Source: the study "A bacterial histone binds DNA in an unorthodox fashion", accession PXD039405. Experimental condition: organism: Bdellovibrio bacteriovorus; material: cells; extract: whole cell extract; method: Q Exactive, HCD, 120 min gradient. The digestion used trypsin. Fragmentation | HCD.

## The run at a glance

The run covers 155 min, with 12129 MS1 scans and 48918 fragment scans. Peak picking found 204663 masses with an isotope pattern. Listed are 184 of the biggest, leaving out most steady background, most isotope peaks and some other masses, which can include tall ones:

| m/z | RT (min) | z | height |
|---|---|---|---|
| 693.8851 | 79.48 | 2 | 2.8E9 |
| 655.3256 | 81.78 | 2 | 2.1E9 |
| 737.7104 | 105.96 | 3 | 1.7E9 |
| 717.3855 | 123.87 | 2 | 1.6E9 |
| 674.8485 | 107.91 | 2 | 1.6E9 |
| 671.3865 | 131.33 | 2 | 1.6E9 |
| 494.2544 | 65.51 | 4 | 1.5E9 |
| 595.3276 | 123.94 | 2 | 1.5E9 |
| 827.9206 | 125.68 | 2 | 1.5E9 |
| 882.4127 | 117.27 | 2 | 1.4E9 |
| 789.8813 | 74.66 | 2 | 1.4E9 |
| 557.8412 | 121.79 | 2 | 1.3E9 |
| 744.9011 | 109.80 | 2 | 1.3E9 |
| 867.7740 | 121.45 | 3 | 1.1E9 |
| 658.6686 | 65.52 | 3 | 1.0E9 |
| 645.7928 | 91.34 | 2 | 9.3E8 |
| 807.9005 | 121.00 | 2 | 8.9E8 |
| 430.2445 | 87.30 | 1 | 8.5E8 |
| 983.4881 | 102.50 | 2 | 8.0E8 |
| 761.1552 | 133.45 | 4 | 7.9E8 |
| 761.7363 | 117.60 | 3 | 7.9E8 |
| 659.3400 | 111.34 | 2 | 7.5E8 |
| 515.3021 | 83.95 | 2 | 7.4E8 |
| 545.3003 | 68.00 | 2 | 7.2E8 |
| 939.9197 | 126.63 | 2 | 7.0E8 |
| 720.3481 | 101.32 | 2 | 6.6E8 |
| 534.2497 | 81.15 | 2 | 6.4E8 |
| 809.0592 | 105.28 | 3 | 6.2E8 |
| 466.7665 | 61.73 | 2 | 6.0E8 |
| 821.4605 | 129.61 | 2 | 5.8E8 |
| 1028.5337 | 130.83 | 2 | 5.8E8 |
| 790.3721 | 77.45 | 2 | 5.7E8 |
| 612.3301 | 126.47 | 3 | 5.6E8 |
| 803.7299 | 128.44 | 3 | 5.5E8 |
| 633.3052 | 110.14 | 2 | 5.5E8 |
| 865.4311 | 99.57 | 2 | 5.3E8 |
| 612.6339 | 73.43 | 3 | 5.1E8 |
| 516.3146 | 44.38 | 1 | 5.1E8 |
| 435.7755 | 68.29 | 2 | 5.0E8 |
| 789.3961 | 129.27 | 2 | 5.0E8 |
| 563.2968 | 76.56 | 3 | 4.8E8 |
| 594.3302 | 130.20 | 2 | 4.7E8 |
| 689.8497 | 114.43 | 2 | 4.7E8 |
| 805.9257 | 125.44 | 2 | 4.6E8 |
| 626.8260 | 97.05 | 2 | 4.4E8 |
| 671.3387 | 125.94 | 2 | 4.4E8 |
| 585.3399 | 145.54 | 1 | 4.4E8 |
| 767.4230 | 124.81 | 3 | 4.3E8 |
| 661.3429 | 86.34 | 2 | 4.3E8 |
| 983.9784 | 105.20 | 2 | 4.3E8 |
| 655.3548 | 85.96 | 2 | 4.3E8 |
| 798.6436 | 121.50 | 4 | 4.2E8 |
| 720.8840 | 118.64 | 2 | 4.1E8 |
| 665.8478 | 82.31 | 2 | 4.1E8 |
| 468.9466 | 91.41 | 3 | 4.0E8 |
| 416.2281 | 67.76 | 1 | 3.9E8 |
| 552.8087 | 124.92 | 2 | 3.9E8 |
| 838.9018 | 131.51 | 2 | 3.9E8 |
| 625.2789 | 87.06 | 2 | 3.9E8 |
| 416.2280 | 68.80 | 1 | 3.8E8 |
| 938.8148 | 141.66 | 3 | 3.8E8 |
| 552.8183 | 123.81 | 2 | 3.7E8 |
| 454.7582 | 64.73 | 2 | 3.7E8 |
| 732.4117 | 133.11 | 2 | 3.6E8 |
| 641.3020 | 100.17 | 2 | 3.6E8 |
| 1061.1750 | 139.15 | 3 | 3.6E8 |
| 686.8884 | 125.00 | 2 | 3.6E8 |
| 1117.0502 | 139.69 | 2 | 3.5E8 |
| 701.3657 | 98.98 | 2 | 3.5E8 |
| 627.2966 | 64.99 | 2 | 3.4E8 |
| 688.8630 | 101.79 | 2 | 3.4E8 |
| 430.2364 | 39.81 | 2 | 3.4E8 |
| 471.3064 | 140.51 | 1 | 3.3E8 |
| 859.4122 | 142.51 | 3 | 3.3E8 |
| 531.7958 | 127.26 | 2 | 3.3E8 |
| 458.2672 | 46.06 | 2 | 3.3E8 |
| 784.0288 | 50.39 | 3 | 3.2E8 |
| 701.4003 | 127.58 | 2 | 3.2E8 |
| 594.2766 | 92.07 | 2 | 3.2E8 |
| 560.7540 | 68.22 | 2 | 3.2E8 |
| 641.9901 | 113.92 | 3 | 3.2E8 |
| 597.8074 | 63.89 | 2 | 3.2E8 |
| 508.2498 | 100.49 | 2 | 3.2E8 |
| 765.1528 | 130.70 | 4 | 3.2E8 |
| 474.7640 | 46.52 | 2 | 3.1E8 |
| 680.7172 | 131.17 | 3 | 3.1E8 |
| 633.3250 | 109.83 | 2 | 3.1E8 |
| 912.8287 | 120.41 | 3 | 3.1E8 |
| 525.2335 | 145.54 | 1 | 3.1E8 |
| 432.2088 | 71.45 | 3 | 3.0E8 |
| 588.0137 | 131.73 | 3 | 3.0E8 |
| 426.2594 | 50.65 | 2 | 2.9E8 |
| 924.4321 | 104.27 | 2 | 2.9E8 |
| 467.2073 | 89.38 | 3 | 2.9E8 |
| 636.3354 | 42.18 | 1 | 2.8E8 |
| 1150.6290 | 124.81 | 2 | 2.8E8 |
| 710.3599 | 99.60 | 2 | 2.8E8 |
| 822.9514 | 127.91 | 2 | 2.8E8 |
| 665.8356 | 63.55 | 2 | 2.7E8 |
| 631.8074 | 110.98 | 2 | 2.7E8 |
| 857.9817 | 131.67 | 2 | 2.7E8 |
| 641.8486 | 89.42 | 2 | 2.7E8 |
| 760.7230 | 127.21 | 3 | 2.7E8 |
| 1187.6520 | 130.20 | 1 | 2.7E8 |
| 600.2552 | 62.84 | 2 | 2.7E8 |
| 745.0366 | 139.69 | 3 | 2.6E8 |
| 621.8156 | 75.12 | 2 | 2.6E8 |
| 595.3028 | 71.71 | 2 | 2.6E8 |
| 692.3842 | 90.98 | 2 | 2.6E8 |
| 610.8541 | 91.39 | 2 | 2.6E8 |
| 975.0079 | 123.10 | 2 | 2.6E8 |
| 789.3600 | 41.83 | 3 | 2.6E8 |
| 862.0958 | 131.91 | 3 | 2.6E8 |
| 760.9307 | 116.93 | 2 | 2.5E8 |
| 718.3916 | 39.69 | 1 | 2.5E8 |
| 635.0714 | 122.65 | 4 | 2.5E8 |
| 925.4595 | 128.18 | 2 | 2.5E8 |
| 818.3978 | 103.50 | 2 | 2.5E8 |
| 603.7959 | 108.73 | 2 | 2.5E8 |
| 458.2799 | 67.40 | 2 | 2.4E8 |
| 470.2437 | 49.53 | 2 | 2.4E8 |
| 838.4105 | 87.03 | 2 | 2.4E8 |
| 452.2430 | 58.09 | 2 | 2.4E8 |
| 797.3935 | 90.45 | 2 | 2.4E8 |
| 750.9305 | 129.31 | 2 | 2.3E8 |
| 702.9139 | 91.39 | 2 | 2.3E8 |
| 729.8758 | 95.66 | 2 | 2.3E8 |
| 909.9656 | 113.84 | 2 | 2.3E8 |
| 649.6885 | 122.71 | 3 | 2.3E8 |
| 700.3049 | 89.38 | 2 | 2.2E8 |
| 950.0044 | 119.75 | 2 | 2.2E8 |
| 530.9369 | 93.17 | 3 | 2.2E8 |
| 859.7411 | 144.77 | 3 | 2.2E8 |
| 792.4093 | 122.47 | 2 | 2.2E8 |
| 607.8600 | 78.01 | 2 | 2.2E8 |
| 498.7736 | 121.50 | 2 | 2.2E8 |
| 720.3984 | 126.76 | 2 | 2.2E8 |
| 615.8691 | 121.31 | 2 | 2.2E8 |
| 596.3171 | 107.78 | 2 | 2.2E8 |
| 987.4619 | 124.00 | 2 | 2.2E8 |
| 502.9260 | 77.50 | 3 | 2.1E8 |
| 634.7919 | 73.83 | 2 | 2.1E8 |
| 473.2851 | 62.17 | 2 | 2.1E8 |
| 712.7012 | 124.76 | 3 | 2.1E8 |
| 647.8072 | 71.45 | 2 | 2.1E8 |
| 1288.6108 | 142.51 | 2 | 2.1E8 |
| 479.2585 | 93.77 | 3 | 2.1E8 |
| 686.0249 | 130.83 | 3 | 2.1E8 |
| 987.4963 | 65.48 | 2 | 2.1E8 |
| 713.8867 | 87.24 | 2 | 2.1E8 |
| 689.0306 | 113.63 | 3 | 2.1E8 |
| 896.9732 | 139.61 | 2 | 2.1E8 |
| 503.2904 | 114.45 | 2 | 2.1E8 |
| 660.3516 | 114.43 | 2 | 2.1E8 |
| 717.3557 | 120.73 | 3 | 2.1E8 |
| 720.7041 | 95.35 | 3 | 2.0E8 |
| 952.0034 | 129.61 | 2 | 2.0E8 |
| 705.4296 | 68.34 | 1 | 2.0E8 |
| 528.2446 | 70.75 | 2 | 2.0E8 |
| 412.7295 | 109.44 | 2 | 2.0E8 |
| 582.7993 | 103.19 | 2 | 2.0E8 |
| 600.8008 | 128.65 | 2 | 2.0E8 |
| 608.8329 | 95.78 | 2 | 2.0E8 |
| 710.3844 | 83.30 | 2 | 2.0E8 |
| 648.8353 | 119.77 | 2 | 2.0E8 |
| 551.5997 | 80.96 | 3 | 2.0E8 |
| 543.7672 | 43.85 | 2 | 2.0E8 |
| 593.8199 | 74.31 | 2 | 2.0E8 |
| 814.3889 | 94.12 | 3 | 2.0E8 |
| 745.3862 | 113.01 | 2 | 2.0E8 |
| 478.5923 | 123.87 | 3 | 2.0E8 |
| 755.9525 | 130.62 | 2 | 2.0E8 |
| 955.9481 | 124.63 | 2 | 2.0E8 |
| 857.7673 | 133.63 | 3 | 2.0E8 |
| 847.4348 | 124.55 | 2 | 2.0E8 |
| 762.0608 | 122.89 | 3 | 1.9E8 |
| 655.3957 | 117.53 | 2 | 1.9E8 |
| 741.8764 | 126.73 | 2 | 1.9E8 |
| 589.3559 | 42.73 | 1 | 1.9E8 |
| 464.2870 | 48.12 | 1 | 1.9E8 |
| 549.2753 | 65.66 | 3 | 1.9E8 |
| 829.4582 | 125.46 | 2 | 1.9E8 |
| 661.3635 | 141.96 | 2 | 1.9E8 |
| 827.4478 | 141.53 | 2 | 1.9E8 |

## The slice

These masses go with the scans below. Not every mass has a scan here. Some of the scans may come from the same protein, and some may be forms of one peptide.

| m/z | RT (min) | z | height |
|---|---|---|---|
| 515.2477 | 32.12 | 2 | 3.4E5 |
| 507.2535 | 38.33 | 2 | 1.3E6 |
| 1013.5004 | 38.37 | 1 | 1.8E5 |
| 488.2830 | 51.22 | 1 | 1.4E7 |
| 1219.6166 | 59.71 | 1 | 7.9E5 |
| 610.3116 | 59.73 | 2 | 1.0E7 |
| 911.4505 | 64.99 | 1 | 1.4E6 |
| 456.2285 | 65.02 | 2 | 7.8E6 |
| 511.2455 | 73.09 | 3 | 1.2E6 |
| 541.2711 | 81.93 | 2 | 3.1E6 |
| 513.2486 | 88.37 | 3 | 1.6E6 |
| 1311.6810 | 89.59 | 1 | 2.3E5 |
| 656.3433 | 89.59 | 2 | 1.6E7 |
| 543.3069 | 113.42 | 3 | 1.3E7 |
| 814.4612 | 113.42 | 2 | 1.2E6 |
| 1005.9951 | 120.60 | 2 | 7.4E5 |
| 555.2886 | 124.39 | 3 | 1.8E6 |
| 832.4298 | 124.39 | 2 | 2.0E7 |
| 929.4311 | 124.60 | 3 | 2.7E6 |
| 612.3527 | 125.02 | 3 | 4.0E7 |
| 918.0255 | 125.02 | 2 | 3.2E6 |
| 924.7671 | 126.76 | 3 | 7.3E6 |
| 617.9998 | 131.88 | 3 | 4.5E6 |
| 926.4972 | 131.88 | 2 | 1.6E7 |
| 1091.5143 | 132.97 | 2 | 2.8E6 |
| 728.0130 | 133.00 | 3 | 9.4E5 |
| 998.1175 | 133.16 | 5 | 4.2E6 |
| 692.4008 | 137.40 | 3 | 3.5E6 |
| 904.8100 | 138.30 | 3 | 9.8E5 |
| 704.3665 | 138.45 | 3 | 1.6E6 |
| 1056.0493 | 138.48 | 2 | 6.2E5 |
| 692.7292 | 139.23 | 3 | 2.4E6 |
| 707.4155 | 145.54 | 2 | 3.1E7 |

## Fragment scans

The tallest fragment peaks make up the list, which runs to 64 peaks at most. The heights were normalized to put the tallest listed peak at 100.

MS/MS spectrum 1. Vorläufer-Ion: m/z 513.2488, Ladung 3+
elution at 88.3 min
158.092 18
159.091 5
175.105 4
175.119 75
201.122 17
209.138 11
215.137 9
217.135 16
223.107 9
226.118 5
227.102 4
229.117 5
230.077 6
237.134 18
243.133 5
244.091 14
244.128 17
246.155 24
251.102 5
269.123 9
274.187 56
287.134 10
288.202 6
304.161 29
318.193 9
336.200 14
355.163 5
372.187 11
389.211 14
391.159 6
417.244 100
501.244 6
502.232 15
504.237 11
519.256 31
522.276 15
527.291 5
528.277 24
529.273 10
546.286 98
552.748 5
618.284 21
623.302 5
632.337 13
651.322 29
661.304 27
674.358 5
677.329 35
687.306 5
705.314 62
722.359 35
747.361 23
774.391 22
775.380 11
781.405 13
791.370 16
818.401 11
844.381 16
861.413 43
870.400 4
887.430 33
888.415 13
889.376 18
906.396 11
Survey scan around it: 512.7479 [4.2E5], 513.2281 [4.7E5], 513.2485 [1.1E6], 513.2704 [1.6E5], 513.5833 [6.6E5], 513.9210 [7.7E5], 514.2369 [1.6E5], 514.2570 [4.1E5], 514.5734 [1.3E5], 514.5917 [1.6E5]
Match: KDQFLDNMELER (99%)
Protein: Elongation factor 4 (lepA, P60930)
Peak labels:
mz,ion
158.092,y1-17
175.119,y1
201.122,LD-28 internal
215.137,EL-28 internal
226.118,b2-18
227.102,b2-17
229.117,LD internal
230.077,DN internal
243.133,EL internal
244.091,DQ internal
244.128,b2
287.134,y2-17
304.161,y2
355.163,b3-17
372.187,b3
391.159,DQF internal
417.244,y3
501.244,b4-18
502.232,b4-17
519.256,b4
528.277,y4-18
546.286,y4
632.337,b5
677.329,y5
705.314,y11^2
747.361,b6
791.370,y6
844.381,b7-17
861.413,b7
889.376,y7-17
906.396,y7

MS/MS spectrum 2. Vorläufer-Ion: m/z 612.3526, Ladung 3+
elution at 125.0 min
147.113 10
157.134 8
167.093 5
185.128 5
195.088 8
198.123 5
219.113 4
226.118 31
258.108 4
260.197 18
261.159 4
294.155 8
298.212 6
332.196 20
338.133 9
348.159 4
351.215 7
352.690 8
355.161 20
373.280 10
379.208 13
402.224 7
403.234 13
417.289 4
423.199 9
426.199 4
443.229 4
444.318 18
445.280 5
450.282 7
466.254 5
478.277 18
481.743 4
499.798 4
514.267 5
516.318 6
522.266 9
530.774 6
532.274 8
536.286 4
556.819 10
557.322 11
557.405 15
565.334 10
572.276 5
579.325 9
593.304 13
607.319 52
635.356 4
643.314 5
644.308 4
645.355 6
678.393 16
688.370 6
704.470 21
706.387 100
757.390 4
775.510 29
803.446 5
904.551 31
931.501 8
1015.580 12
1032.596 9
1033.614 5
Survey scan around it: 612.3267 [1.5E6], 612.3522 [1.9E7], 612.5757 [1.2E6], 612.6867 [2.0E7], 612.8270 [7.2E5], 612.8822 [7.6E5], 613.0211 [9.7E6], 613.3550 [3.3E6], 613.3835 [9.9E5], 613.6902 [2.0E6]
Match: AIGHVEVPQEAFLAILK (99%)
Protein: Elongation factor 4 (lepA, P60930)
Peak labels:
mz,ion
147.113,y1
157.134,a2
167.093,GH-28 internal
185.128,b2
195.088,GH internal
198.123,PQ-28 internal
219.113,AF internal
226.118,PQ internal
258.108,QE internal
260.197,y2
261.159,FL internal
294.155,GHV internal
298.212,LAI internal
332.196,AFL internal
351.215,a4
355.161,PQE internal
373.280,y3
379.208,b4
402.224,b8^2
403.234,AFLA internal
423.199,GHVE internal
426.199,PQEA internal
444.318,y4
445.280,FLAI internal
450.282,a5
466.254,b9^2
478.277,b5
522.266,b10-17^2
530.774,b10^2
556.819,y10-17^2
557.322,y10-17^2+i
557.405,y5
565.334,y10^2
579.325,a6
607.319,b6
678.393,a7
688.370,b7-18
704.470,y6
706.387,b7
775.510,y7
803.446,b8
904.551,y8
931.501,b9
1015.580,y9-17

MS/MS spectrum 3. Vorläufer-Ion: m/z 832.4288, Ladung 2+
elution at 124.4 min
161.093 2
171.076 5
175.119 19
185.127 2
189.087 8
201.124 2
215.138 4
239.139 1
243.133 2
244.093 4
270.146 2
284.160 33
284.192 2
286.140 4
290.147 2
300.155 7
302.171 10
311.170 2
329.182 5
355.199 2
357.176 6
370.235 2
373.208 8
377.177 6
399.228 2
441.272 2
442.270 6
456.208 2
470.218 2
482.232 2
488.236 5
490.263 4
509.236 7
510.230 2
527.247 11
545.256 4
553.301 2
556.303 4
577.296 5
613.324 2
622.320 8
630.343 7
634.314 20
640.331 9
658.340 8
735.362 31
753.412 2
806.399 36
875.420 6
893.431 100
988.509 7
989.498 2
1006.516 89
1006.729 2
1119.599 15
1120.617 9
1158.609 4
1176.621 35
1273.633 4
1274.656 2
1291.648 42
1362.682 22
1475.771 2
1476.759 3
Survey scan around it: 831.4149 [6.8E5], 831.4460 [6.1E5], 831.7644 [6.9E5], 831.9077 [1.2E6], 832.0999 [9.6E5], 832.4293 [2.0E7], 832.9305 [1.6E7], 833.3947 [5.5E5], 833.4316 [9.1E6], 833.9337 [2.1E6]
Match: STLADGLLSATGSLSDR (99%)
Protein: Elongation factor 4 (lepA, P60930)
Peak labels:
mz,ion
161.093,a2
171.076,b2-18
175.119,y1
185.127,LA internal
189.087,b2
201.124,LS internal
215.138,TL internal
244.093,ADG internal
284.160,b3-18
286.140,DGL internal
290.147,y2
300.155,LAD internal
302.171,b3
355.199,b4-18
357.176,LADG internal
373.208,b4
377.177,y3
488.236,b5
490.263,y4
527.247,b6-18
545.256,b6
577.296,y5
630.343,a7
634.314,y6
640.331,b7-18
658.340,b7
735.362,y7
753.412,b8-18
806.399,y8
875.420,y9-18
893.431,y9
988.509,y10-18
989.498,y10-17
1006.516,y10
1119.599,y11
1158.609,y12-18
1176.621,y12
1273.633,y13-18
1291.648,y13
1362.682,y14
1475.771,y15

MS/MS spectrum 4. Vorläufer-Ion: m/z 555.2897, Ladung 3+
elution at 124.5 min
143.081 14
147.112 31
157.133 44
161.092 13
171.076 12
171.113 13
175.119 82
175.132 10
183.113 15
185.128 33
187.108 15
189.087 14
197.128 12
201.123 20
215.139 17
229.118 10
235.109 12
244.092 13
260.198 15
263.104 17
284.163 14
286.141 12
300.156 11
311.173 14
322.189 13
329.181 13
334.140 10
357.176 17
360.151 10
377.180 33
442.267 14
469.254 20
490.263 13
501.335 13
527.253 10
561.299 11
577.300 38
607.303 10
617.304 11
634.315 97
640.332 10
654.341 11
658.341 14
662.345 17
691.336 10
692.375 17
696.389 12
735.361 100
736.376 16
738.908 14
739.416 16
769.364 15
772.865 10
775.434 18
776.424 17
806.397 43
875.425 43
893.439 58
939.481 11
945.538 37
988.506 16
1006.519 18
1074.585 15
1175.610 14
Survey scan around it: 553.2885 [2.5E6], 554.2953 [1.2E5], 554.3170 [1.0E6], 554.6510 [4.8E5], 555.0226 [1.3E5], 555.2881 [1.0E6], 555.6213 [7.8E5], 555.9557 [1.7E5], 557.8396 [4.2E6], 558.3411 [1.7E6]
Same neutral mass as scan 3, at another charge and at about the same time. Recurring here: that scan's y3, y4, y5, y6, y7, y8, y9 and y10.
Match: STLADGLLSATGSLSDR (99%)
Protein: Elongation factor 4 (lepA, P60930)
Peak labels:
mz,ion
157.133,LA-28 internal
161.092,a2
171.076,b2-18
171.113,GL internal
175.119,y1
183.113,LS-18 internal
185.128,LA internal
189.087,b2
197.128,TL-18 internal
201.123,LS internal
215.139,TL internal
244.092,ADG internal
284.163,b3-18
286.141,DGL internal
300.156,LAD internal
357.176,LADG internal
360.151,y3-17
377.180,y3
490.263,y4
527.253,b6-18
577.300,y5
634.315,y6
640.332,b7-18
658.341,b7
735.361,y7
806.397,y8
875.425,y9-18
893.439,y9
988.506,y10-18
1006.519,y10

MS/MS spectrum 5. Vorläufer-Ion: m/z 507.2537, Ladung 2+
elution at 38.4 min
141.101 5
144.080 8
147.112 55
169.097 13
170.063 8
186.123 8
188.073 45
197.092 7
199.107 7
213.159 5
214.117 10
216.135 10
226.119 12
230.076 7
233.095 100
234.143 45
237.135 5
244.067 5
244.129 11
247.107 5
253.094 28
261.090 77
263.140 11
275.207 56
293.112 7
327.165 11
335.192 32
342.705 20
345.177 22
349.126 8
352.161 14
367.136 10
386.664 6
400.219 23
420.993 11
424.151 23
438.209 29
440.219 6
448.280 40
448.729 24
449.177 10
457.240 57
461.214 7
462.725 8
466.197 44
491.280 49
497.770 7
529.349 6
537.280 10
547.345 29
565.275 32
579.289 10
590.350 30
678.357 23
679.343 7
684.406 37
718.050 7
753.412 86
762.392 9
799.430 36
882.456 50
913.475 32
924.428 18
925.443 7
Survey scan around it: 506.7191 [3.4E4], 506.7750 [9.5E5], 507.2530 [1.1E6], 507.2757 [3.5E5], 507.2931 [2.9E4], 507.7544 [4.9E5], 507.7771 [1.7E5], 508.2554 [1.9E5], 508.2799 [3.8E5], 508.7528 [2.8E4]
Match: MEYVTDKK (99%)
Protein: Elongation factor 4 (lepA, P60930)
Peak labels:
mz,ion
147.112,y1
233.095,a2
261.090,b2
275.207,y2
327.165,TDK-18 internal
345.177,TDK internal
424.151,b3
491.280,y4
590.350,y5
753.412,y6
882.456,y7

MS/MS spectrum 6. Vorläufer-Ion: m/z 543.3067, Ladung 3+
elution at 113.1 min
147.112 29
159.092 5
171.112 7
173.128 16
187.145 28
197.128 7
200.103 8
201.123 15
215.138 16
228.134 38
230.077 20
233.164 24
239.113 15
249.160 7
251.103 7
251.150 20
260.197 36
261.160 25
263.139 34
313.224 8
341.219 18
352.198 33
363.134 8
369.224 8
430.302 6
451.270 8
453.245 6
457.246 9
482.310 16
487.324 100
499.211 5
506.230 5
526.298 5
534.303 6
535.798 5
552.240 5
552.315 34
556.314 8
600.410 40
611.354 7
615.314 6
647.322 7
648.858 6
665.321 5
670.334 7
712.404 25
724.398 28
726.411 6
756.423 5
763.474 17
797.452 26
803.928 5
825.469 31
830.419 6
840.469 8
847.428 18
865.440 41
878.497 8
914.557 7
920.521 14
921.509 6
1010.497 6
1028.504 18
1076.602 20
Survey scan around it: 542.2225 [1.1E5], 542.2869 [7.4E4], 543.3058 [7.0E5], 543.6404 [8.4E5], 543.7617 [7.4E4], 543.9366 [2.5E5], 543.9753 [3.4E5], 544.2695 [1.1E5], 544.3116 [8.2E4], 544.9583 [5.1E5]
Match: VTLHTPTDYIGGILK (99%)
Protein: Elongation factor 4 (lepA, P60930)
Peak labels:
mz,ion
147.112,y1
171.112,IG internal
173.128,a2
187.145,y3^2
197.128,TL-18 internal
201.123,b2
215.138,TL internal
228.134,IGG internal
239.113,HT internal
251.150,LH internal
260.197,y2
341.219,IGGI internal
352.198,TLH internal
430.302,y4
451.270,b4
453.245,TLHT internal
487.324,y5
534.303,b5-18
552.315,b5
600.410,y6
648.858,y12-18^2
763.474,y7
847.428,b8-18
865.440,b8
878.497,y8
1010.497,b9-18
1028.504,b9
1076.602,y10

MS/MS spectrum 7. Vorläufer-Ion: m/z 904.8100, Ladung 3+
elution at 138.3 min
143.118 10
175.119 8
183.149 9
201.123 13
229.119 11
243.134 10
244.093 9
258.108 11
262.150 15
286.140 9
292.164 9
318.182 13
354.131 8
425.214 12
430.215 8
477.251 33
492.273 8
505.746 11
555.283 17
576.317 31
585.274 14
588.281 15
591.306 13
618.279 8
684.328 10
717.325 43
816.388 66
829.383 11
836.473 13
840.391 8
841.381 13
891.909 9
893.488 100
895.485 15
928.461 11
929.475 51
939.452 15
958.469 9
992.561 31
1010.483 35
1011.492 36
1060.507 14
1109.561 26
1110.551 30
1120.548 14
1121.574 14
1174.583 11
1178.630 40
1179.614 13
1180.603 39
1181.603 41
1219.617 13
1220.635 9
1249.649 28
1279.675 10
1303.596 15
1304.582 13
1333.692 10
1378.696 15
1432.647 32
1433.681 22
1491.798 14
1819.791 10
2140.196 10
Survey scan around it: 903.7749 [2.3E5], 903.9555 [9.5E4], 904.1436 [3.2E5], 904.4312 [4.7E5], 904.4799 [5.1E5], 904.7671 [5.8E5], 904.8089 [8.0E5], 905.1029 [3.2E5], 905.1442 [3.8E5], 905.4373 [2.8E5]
Match: YKPFPLMQDVLEAGEVGFIVC[Carbamidomethyl]GIK at M+2 (99%)
Protein: Elongation factor 4 (lepA, P60930)
Peak labels:
mz,ion
258.108,EAG internal
286.140,GEV internal
292.164,b2
318.182,GFI internal
430.215,IVC[Carbamidomethyl]G internal
477.251,y4
576.317,y5
585.274,PLMQD internal
836.473,y7
893.488,y8
929.475,b17-17^2
992.561,y9
1011.492,b18^2
1120.548,b9
1178.630,y11
1219.617,b10
1249.649,y12
1378.696,y13
1491.798,y14

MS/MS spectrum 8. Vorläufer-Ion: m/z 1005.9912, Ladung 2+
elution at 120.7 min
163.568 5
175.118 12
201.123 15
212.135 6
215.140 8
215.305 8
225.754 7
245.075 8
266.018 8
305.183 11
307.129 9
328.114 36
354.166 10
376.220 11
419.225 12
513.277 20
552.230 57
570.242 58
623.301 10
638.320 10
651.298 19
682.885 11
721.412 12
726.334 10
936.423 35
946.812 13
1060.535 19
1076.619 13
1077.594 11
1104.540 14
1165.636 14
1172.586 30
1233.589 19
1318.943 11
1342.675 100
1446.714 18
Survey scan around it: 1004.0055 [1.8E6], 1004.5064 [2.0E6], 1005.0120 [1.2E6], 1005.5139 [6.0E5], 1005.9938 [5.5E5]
Match: [Gln->pyro-Glu]-QIEDTVGLDC[Carbamidomethyl]TGIIHASAK (90%)
Protein: Elongation factor 4 (lepA, P60930)
Peak labels:
mz,ion
201.123,y2-17
245.075,ED internal
305.183,y3
354.166,b3
376.220,y4
513.277,y5
552.230,b5-18
570.242,b5
651.298,b6-18
726.334,b7
936.423,b9-18
1172.586,y11
1342.675,y13

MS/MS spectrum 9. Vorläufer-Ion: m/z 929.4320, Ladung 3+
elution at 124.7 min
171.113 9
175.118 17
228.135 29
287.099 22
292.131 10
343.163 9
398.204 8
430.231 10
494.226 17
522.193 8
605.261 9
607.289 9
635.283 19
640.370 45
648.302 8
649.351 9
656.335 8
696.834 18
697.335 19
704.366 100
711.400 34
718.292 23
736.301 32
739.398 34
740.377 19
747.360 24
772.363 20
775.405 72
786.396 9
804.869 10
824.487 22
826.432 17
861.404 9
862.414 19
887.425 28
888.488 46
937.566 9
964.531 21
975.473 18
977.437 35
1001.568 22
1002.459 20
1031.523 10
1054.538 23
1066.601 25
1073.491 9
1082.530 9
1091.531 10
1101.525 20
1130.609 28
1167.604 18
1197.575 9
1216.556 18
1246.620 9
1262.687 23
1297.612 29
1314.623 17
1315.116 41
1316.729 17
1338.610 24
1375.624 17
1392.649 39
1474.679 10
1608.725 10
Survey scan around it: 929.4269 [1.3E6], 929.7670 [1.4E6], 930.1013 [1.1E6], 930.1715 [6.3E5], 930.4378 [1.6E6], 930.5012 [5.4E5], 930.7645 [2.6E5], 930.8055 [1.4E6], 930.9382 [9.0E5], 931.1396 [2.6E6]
Match: DGNM[Oxidation]YQINLIDTPGHVDFSYEVSR (90%)
Protein: Elongation factor 4 (lepA, P60930)
Peak labels:
mz,ion
175.118,y1
287.099,b3
648.302,y11^2
696.834,y12^2
697.335,y12^2+i
747.360,y13^2
804.869,y14^2
861.404,y15^2
887.425,y7
1002.459,y8
1031.523,y18^2
1101.525,y9
1375.624,y12-17
1392.649,y12
1474.679,b13-17
1608.725,y14

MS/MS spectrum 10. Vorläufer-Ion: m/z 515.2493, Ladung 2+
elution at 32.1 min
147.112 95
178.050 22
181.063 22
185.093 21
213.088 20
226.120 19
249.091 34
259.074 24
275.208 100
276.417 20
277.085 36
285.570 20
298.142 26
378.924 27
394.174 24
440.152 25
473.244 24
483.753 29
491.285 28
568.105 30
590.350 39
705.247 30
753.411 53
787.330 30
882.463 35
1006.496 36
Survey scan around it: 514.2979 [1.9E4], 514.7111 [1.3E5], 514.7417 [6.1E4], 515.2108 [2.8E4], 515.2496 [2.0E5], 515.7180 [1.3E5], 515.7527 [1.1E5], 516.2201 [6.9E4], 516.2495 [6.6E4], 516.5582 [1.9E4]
Against scan 5, the neutral mass is about 15.99 Da heavier. Shared peaks include that scan's y1, y2, y4, y5, y6 and y7. Shifted by that mass: scan 5's b2 to 277.085, b3 to 440.152.
Match: M[Oxidation]EYVTDKK (99%)
Protein: Elongation factor 4 (lepA, P60930)
Peak labels:
mz,ion
147.112,y1
213.088,b2-64
249.091,a2
259.074,b2-18
275.208,y2
277.085,b2
440.152,b3
491.285,y4
590.350,y5
753.411,y6
882.463,y7

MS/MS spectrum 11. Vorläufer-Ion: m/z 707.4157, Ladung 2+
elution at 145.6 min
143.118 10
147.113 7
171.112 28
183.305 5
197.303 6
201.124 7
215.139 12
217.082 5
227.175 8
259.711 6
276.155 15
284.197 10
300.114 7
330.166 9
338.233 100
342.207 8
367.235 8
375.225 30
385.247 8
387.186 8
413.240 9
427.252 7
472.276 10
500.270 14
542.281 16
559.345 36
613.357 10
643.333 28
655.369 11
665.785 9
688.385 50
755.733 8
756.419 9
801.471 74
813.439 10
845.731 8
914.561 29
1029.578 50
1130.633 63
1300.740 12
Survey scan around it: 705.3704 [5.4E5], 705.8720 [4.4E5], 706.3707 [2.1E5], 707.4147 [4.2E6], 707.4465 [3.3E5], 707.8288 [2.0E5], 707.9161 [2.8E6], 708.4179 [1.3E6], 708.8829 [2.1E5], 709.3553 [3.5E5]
Match: IGITDILEAIVEK (99%)
Protein: Elongation factor 4 (lepA, P60930)
Peak labels:
mz,ion
143.118,a2
147.113,y1
171.112,b2
215.139,IT internal
217.082,TD internal
227.175,IL internal
276.155,y2
284.197,b3
330.166,ITD internal
367.235,b4-18
375.225,y3
385.247,b4
387.186,GITD internal
413.240,EAIV internal
427.252,ILEA internal
472.276,a5
500.270,b5
559.345,y5
613.357,b6
688.385,y6
801.471,y7
914.561,y8
1029.578,y9
1130.633,y10
1300.740,y12

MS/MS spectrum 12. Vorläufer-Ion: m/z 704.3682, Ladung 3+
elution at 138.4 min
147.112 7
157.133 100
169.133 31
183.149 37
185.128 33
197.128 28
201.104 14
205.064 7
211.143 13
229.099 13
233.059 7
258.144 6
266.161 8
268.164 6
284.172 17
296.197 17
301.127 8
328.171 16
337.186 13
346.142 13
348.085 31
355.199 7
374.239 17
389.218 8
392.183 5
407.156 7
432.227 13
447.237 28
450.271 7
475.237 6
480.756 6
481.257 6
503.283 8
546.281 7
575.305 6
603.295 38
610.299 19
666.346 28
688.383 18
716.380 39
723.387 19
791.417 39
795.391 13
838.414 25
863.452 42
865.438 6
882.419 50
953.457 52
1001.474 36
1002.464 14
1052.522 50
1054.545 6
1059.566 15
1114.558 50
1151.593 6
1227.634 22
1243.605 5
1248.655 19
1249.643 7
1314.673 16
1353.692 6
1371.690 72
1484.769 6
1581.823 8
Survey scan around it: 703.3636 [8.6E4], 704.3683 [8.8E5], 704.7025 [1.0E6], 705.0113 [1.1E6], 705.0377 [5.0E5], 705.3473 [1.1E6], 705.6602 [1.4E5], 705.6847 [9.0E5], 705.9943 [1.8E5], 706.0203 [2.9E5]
Match: PMVFAGIFPVVASEYENLK (99%)
Protein: Elongation factor 4 (lepA, P60930)
Peak labels:
mz,ion
147.112,y1
201.104,a2
229.099,b2
258.144,VAS internal
296.197,PVV internal
328.171,b3
374.239,y3
389.218,FAGI internal
407.156,YEN internal
475.237,b4
503.283,y4
546.281,b5
575.305,a6
603.295,b6
666.346,y5
688.383,a7
716.380,b7
795.391,y6
863.452,b8
882.419,y7
953.457,y8
1052.522,y9
1059.566,b10
1151.593,y10
1248.655,y11

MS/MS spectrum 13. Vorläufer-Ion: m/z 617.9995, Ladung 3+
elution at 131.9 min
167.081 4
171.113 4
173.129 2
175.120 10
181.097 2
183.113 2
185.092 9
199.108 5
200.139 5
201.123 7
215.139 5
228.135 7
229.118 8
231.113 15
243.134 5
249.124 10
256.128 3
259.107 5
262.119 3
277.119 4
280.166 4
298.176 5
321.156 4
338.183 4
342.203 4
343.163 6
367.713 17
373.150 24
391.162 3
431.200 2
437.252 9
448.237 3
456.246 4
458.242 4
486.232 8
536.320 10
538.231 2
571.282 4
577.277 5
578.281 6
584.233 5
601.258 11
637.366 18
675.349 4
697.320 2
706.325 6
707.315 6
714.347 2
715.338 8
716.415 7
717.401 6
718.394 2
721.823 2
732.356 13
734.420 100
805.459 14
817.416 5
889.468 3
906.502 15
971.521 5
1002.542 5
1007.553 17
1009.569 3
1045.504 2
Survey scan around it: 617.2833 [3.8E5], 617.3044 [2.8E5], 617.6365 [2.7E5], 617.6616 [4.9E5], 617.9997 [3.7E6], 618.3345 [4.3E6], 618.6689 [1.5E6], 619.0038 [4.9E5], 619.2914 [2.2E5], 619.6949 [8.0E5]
Match: EFNLDLITTAPTVVYR (99%)
Protein: Elongation factor 4 (lepA, P60930)
Peak labels:
mz,ion
171.113,PT-28 internal
173.129,TV-28 internal
175.120,y1
181.097,PT-18 internal
183.113,TV-18 internal
199.108,PT internal
200.139,NL-28 internal
201.123,TV internal
215.139,IT internal
228.135,NL internal
229.118,LD internal
249.124,a2
259.107,b2-18
262.119,FN internal
277.119,b2
280.166,PTV-18 internal
298.176,PTV internal
321.156,y2-17
338.183,y2
342.203,LDL internal
343.163,NLD internal
367.713,y6^2
373.150,b3-18
391.162,b3
437.252,y3
456.246,NLDL internal
486.232,b4-18
536.320,y4
601.258,b5-18
637.366,y5
714.347,b6-18
715.338,b6-17
716.415,y6-18
732.356,b6
734.420,y6
805.459,y7
906.502,y8
1007.553,y9

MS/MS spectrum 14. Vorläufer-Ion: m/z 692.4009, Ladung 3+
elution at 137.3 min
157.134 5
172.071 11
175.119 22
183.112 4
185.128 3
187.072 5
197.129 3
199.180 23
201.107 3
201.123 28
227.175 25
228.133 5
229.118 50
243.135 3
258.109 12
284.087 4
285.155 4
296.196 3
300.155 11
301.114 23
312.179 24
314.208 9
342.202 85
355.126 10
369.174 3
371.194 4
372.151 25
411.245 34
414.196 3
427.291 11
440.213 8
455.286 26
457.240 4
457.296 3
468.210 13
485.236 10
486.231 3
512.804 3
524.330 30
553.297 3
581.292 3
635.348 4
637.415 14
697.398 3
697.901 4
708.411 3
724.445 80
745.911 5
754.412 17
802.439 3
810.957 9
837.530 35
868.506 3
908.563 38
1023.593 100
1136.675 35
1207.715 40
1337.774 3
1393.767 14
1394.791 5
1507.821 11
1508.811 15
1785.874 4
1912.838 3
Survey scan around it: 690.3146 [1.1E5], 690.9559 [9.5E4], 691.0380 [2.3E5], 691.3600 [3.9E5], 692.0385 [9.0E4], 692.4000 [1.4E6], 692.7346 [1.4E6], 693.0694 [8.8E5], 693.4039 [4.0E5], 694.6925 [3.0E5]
Match: LDILINGEAIDALSLIVHR (99%)
Protein: Elongation factor 4 (lepA, P60930)
Peak labels:
mz,ion
157.134,AI-28 internal
172.071,NG internal
175.119,y1
185.128,AI internal
187.072,GE internal
199.180,IL-28 internal
201.123,a2
227.175,IL internal
228.133,IN internal
229.118,b2
258.109,GEA internal
285.155,ING internal
300.155,AID internal
301.114,NGE internal
312.179,y2
314.208,a3
342.202,b3
371.194,GEAI internal
372.151,NGEA internal
411.245,y3
414.196,INGE internal
427.291,a4
455.286,b4
524.330,y4
637.415,y5
697.398,y13^2
697.901,y13^2+i
724.445,y6
754.412,y14^2
802.439,y15-17^2
810.957,y15^2
837.530,y7
908.563,y8
1023.593,y9
1136.675,y10
1207.715,y11
1393.767,y13
1507.821,y14
1508.811,y14+i

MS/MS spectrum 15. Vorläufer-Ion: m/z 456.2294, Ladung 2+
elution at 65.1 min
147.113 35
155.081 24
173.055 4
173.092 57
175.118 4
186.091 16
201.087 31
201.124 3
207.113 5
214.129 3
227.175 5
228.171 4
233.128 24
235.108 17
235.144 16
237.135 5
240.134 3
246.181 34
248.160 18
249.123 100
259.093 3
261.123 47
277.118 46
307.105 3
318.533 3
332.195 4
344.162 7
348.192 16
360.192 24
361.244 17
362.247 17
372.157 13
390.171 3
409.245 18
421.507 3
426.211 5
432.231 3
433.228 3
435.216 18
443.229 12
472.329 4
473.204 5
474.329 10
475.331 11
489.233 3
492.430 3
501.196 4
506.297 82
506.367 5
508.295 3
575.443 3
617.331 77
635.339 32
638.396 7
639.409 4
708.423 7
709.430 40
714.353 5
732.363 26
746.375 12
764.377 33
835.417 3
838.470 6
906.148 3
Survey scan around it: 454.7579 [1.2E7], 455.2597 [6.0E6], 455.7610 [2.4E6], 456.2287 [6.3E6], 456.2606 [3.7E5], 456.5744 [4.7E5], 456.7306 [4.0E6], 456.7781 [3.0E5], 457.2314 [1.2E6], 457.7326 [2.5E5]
Match: FEEPYVK (99%)
Protein: Elongation factor 4 (lepA, P60930)
Peak labels:
mz,ion
147.113,y1
228.171,y2-18
233.128,PY-28 internal
246.181,y2
249.123,a2
259.093,EE internal
261.123,PY internal
277.118,b2
360.192,PYV internal
409.245,y3
489.233,EPYV internal
506.297,y4
617.331,y5-18
635.339,y5
746.375,y6-18
764.377,y6

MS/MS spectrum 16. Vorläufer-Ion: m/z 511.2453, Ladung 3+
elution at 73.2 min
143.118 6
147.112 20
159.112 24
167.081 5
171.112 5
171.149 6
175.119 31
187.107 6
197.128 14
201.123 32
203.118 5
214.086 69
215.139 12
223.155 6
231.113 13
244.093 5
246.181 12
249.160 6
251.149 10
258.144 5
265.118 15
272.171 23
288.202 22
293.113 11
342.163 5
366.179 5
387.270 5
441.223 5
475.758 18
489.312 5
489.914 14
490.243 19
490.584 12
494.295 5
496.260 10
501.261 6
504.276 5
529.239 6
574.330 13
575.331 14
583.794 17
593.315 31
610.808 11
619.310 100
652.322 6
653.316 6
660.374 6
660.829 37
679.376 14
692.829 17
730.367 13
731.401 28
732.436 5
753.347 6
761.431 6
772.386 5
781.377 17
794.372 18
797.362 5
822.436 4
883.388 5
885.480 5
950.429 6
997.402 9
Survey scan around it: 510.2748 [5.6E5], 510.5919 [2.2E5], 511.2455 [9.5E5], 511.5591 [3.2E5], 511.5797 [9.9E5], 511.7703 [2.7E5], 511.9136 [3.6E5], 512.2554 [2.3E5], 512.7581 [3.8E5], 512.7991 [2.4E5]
Match: FM[Oxidation]ATDRDYEVLR (99%)
Protein: Elongation factor 4 (lepA, P60930)
Peak labels:
mz,ion
175.119,y1
231.113,b2-64
288.202,y2
387.270,y3
475.758,y7^2
489.914,parent-64^3
583.794,y9^2
619.310,y10^2
660.829,y11-64^2
679.376,y5
692.829,y11^2

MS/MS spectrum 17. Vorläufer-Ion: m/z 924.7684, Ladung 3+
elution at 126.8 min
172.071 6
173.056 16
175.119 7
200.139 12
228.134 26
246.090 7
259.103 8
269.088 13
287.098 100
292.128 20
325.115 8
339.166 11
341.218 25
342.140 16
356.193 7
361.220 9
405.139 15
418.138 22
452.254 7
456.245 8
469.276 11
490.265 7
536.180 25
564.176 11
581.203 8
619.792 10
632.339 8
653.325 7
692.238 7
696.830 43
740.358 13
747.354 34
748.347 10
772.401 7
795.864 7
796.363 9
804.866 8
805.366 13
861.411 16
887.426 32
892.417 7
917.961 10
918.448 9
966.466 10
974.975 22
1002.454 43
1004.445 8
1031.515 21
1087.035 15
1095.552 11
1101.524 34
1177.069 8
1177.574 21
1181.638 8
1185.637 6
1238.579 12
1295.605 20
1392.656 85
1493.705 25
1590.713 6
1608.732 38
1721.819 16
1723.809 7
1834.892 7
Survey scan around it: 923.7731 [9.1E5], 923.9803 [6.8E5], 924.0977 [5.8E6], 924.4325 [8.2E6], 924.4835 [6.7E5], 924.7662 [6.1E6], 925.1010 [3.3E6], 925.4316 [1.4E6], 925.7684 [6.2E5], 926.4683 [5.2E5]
Match: DGNMYQINLIDTPGHVDFSYEVSR at M+2 (99%)
Protein: Elongation factor 4 (lepA, P60930)
Peak labels:
mz,ion
172.071,GN internal
173.056,b2
175.119,y1
200.139,IN-28 internal
228.134,IN internal
246.090,NM internal
259.103,a3
269.088,b3-18
287.098,b3
292.128,YQ internal
341.218,INL internal
356.193,QIN internal
361.220,y3
418.138,b4
456.245,NLID internal
469.276,QINL internal
490.265,y4
564.176,b5-17
581.203,b5
619.792,y10^2
653.325,y5
692.238,b6-17
696.830,y12^2
740.358,y6
747.354,y13^2
795.864,y14-18^2
796.363,y14-17^2
804.866,y14^2
805.366,y14^2+i
861.411,y15^2
887.426,y7
917.961,y16^2
966.466,y17-17^2
974.975,y17^2
1002.454,y8
1031.515,y18^2
1087.035,y19-17^2
1095.552,y19^2
1101.524,y9
1177.069,y20^2
1177.574,y20^2+i
1238.579,y10
1295.605,y11
1392.656,y12
1493.705,y13
1590.713,y14-18
1608.732,y14
1721.819,y15
1834.892,y16

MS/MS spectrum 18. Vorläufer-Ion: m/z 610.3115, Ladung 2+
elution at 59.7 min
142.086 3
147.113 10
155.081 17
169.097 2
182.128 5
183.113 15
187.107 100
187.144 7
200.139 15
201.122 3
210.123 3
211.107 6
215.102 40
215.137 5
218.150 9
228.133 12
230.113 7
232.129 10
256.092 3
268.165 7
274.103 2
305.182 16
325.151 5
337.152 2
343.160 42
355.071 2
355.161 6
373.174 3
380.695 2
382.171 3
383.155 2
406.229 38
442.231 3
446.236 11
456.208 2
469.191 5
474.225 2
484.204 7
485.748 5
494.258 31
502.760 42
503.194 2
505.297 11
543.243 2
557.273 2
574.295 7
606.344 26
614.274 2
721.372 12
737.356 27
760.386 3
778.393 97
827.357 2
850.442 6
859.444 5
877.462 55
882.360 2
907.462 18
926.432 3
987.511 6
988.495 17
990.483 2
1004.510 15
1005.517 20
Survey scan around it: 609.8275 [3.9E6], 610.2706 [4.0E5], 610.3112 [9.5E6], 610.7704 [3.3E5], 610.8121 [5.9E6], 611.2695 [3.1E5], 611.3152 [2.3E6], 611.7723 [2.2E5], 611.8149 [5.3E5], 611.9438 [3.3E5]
Match: DVQVGDTVTSAK (99%)
Protein: Elongation factor 4 (lepA, P60930)
Peak labels:
mz,ion
147.113,y1
187.107,a2
200.139,y2-18
201.122,y2-17
215.102,b2
218.150,y2
228.133,VQ internal
256.092,GDT-18 internal
274.103,GDT internal
305.182,y3
325.151,b3-18
343.160,b3
373.174,VGDT internal
380.695,y8-18^2
406.229,y4
442.231,b4
494.258,y10-18^2
505.297,y5
606.344,y6
614.274,b6
721.372,y7
760.386,y8-18
778.393,y8
859.444,y9-18
877.462,y9
987.511,y10-18
988.495,y10-17
1005.517,y10
Likely interfering peptide: LTPGIYQGGNAK (2+), giving b2 215.137, y5 446.236, y6 574.295, y7 737.356, y8 850.442, y9 907.462, y10 1004.510

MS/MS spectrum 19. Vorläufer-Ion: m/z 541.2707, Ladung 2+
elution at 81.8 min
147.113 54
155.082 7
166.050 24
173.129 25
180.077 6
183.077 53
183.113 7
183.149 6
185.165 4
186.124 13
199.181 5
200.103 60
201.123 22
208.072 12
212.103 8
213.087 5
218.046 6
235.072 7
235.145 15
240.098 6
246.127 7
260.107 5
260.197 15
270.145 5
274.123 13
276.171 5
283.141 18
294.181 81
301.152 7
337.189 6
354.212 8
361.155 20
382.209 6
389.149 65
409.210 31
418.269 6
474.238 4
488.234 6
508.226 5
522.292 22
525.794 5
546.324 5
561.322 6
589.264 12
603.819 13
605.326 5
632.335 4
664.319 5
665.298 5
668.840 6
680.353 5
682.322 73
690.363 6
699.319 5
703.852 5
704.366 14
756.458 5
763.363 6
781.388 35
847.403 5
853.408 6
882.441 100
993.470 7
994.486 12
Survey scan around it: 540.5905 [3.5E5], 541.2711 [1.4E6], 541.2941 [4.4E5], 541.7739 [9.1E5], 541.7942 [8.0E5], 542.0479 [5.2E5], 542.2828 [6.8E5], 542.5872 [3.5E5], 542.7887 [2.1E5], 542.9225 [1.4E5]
Match: AQTVC[Carbamidomethyl]LDFK (99%)
Protein: Elongation factor 4 (lepA, P60930)
Peak labels:
mz,ion
147.113,y1
173.129,TV-28 internal
183.077,b2-17
183.113,TV-18 internal
200.103,b2
201.123,TV internal
246.127,C[Carbamidomethyl]L-28 internal
260.107,VC[Carbamidomethyl] internal
274.123,C[Carbamidomethyl]L internal
276.171,y2-18
283.141,b3-18
294.181,y2
301.152,b3
361.155,TVC[Carbamidomethyl] internal
382.209,b4-18
389.149,C[Carbamidomethyl]LD internal
409.210,y3
474.238,TVC[Carbamidomethyl]L internal
522.292,y4
664.319,y5-18
665.298,y5-17
682.322,y5
781.388,y6
882.441,y7
993.470,y8-17

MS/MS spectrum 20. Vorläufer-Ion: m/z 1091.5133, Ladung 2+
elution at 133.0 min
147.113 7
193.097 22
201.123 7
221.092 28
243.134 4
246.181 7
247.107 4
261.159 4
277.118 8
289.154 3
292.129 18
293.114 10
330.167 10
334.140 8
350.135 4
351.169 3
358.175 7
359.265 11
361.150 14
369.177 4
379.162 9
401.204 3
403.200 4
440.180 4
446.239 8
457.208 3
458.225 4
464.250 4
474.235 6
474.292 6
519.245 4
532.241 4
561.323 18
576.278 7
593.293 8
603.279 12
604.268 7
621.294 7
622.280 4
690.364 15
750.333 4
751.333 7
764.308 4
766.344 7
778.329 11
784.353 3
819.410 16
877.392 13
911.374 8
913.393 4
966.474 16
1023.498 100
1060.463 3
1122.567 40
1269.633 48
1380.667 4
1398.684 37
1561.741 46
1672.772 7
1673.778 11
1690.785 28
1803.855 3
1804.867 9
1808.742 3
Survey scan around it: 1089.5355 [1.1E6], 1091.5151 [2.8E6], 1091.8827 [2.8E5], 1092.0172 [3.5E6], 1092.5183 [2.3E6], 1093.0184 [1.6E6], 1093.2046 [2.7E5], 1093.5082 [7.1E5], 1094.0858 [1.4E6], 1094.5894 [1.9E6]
Match: GYASLEYEFVGFEESDLVK (99%)
Protein: Elongation factor 4 (lepA, P60930)
Peak labels:
mz,ion
147.113,y1
193.097,a2
201.123,SL internal
221.092,b2
243.134,LE internal
246.181,y2
277.118,EF internal
292.129,b3
293.114,EY internal
330.167,SLE internal
334.140,GFE internal
351.169,a4
359.265,y3
361.150,b4-18
379.162,b4
401.204,ASLE internal
440.180,YEF internal
474.235,b5-18
474.292,y4
561.323,y5
593.293,a6
603.279,b6-18
621.294,b6
690.364,y6
766.344,b7-18
784.353,b7
819.410,y7
913.393,b8
966.474,y8
1023.498,y9
1060.463,b9
1122.567,y10
1269.633,y11
1380.667,y12-18
1398.684,y12
1561.741,y13
1672.772,y14-18
1673.778,y14-18+i
1690.785,y14
1803.855,y15

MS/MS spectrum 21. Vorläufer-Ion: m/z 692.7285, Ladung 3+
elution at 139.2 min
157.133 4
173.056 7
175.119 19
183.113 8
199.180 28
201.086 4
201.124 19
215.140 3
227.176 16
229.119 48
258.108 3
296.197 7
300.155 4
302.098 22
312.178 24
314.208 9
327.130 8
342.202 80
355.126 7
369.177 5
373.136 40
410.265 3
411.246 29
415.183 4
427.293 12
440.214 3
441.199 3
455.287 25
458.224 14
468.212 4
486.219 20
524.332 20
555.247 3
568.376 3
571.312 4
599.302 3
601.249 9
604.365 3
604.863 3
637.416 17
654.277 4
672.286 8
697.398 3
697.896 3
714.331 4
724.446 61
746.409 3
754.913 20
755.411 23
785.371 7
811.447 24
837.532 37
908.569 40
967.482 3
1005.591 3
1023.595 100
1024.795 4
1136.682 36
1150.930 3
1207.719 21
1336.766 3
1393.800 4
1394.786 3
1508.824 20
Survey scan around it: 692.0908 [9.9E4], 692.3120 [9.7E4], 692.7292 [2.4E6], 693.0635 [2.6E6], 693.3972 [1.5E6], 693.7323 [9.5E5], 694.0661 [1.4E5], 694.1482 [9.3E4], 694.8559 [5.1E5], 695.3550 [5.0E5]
Relative to scan 14, this peptide measures about 0.98 Da heavier. The peaks in common include that scan's y5, y6, y7, y8, y9, y10, y11 and y13^2. Moved by the same mass, divided by the ion's charge: scan 14's y14 to 1508.824, y14^2 to 754.913, y15^2 to 811.447.
Match: LDILIN[Deamidated]GEAIDALSLIVHR (99%)
Protein: Elongation factor 4 (lepA, P60930)
Peak labels:
mz,ion
173.056,N[Deamidated]G internal
175.119,y1
199.180,IL-28 internal
201.086,EA internal
201.124,a2
227.176,IL internal
229.119,b2
258.108,GEA internal
300.155,AID internal
302.098,N[Deamidated]GE internal
312.178,y2
314.208,a3
342.202,b3
373.136,N[Deamidated]GEA internal
410.265,y7-18^2
411.246,y3
415.183,IN[Deamidated]GE internal
427.293,a4
455.287,b4
524.332,y4
568.376,b5
604.365,y11^2
604.863,y11^2+i
637.416,y5
697.398,y13^2
697.896,y13^2+i
724.446,y6
754.913,y14^2
755.411,y14^2+i
811.447,y15^2
837.532,y7
908.569,y8
1005.591,y9-18
1023.595,y9
1136.682,y10
1207.719,y11
1336.766,y12
1393.800,y13
1508.824,y14

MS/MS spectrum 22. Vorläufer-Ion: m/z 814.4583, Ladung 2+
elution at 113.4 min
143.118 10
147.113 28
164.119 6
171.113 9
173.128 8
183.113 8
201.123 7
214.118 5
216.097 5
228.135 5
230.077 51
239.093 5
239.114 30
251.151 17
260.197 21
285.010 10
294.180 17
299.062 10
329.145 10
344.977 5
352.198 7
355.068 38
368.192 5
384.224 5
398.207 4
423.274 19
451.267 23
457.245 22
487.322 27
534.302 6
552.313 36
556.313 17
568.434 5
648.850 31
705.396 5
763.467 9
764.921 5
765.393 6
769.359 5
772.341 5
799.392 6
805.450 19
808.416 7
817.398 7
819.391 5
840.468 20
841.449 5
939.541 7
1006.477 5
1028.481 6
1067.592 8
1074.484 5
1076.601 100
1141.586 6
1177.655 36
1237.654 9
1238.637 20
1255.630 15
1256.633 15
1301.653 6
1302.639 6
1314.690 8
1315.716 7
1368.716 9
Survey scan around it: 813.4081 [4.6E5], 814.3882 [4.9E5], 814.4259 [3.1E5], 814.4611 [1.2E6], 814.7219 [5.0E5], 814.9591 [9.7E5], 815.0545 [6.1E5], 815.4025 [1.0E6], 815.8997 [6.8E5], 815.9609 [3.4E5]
The same neutral mass as scan 6, at another charge and at about the same time. Recurring here: scan 6's b2, b4, b5, y1, y2, y5, y7 and y10.
Match: VTLHTPTDYIGGILK (99%)
Protein: Elongation factor 4 (lepA, P60930)
Peak labels:
mz,ion
143.118,IG-28 internal
147.113,y1
171.113,IG internal
173.128,a2
183.113,b2-18
201.123,b2
228.135,IGG internal
239.114,HT internal
251.151,LH internal
260.197,y2
352.198,TLH internal
423.274,a4
451.267,b4
487.322,y5
534.302,b5-18
552.313,b5
648.850,y12-18^2
705.396,y13-18^2
763.467,y7
764.921,y14^2
805.450,parent-18^2
1076.601,y10
1141.586,b10
1177.655,y11
1255.630,b12
1256.633,b12+i
1314.690,y12
1368.716,b13
Likely interfering peptide: DNVSM[Oxidation]QVNAVVYFK (2+), giving b2 230.077, y2 294.180, b3 329.145, y3 457.245, y4 556.313, y9 1067.592, b10 1074.484, y11 1301.653

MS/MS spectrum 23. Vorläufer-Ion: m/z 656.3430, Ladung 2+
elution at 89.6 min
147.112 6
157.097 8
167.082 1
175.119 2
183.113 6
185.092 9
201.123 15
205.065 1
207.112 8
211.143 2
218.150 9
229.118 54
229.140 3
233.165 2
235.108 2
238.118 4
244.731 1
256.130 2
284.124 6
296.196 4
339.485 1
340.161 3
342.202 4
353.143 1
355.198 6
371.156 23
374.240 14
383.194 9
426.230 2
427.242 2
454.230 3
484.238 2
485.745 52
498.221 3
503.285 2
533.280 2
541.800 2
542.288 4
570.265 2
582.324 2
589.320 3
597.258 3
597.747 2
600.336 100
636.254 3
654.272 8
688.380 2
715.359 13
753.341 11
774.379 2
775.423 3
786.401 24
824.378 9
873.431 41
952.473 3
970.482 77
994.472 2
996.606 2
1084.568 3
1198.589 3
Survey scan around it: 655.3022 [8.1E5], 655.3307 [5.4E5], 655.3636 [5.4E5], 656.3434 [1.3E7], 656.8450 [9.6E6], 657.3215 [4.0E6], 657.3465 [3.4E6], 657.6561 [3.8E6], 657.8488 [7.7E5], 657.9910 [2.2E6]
Match: IDLPSADPEGVAK (99%)
Protein: Elongation factor 4 (lepA, P60930)
Peak labels:
mz,ion
147.112,y1
157.097,GV internal
167.082,PS-18 internal
185.092,PS internal
201.123,a2
211.143,LP internal
218.150,y2
229.118,b2
238.118,PSA-18 internal
256.130,PSA internal
284.124,ADP internal
342.202,b3
371.156,PSAD internal
374.240,y4
383.194,PEGV internal
454.230,PEGVA internal
485.745,y10^2
503.285,y5
533.280,y11-18^2
542.288,y11^2
582.324,y6-18
600.336,y6
715.359,y7
786.401,y8
873.431,y9
952.473,y10-18
970.482,y10
1198.589,y12

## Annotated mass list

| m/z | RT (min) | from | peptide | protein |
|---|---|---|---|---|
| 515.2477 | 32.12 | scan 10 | M[Oxidation]EYVTDKK | lepA |
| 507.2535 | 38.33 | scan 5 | MEYVTDKK | lepA |
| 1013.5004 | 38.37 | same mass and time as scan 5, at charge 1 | MEYVTDKK | lepA |
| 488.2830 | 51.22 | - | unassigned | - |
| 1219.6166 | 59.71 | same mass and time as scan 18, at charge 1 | DVQVGDTVTSAK | lepA |
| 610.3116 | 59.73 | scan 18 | DVQVGDTVTSAK | lepA |
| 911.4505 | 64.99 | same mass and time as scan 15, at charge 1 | FEEPYVK | lepA |
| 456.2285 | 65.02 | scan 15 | FEEPYVK | lepA |
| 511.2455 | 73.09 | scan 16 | FM[Oxidation]ATDRDYEVLR | lepA |
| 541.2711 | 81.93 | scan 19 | AQTVC[Carbamidomethyl]LDFK | lepA |
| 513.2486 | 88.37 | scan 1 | KDQFLDNMELER | lepA |
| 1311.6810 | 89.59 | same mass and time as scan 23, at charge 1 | IDLPSADPEGVAK | lepA |
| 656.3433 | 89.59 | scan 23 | IDLPSADPEGVAK | lepA |
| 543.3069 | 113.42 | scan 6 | VTLHTPTDYIGGILK | lepA |
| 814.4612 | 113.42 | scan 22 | VTLHTPTDYIGGILK | lepA |
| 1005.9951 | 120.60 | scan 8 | [Gln->pyro-Glu]-QIEDTVGLDC[Carbamidomethyl]TGIIHASAK | lepA |
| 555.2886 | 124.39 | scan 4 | STLADGLLSATGSLSDR | lepA |
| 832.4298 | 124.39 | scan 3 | STLADGLLSATGSLSDR | lepA |
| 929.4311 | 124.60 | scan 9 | DGNM[Oxidation]YQINLIDTPGHVDFSYEVSR | lepA |
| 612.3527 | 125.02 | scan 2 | AIGHVEVPQEAFLAILK | lepA |
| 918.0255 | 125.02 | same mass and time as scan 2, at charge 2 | AIGHVEVPQEAFLAILK | lepA |
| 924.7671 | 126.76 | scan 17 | DGNMYQINLIDTPGHVDFSYEVSR at M+2 | lepA |
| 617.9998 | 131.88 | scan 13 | EFNLDLITTAPTVVYR | lepA |
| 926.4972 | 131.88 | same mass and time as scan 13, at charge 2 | EFNLDLITTAPTVVYR | lepA |
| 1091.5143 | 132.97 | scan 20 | GYASLEYEFVGFEESDLVK | lepA |
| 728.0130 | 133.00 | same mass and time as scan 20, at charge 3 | GYASLEYEFVGFEESDLVK | lepA |
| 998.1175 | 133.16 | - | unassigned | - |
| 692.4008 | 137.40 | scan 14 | LDILINGEAIDALSLIVHR | lepA |
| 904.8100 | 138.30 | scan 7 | YKPFPLMQDVLEAGEVGFIVC[Carbamidomethyl]GIK at M+2 | lepA |
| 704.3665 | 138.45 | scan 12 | PMVFAGIFPVVASEYENLK | lepA |
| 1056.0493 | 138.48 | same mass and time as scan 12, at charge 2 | PMVFAGIFPVVASEYENLK | lepA |
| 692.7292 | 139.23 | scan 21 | LDILIN[Deamidated]GEAIDALSLIVHR | lepA |
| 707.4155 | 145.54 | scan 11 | IGITDILEAIVEK | lepA |

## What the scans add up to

- Scans 1, 2, 3, 4, 5, 6, 7, 8, 9, 10, 11, 12, 13, 14, 15, 16, 17, 18, 19, 20, 21, 22 and 23: 18 peptides of Elongation factor 4 (lepA, P60930). These scans cover residues 20-36, 39-50, 58-66, 69-92, 135-166, 169-181, 227-238, 242-265, 269-280, 295-313, 360-375, 401-422, 434-441, 467-504 and 580-596 of its 599 residues.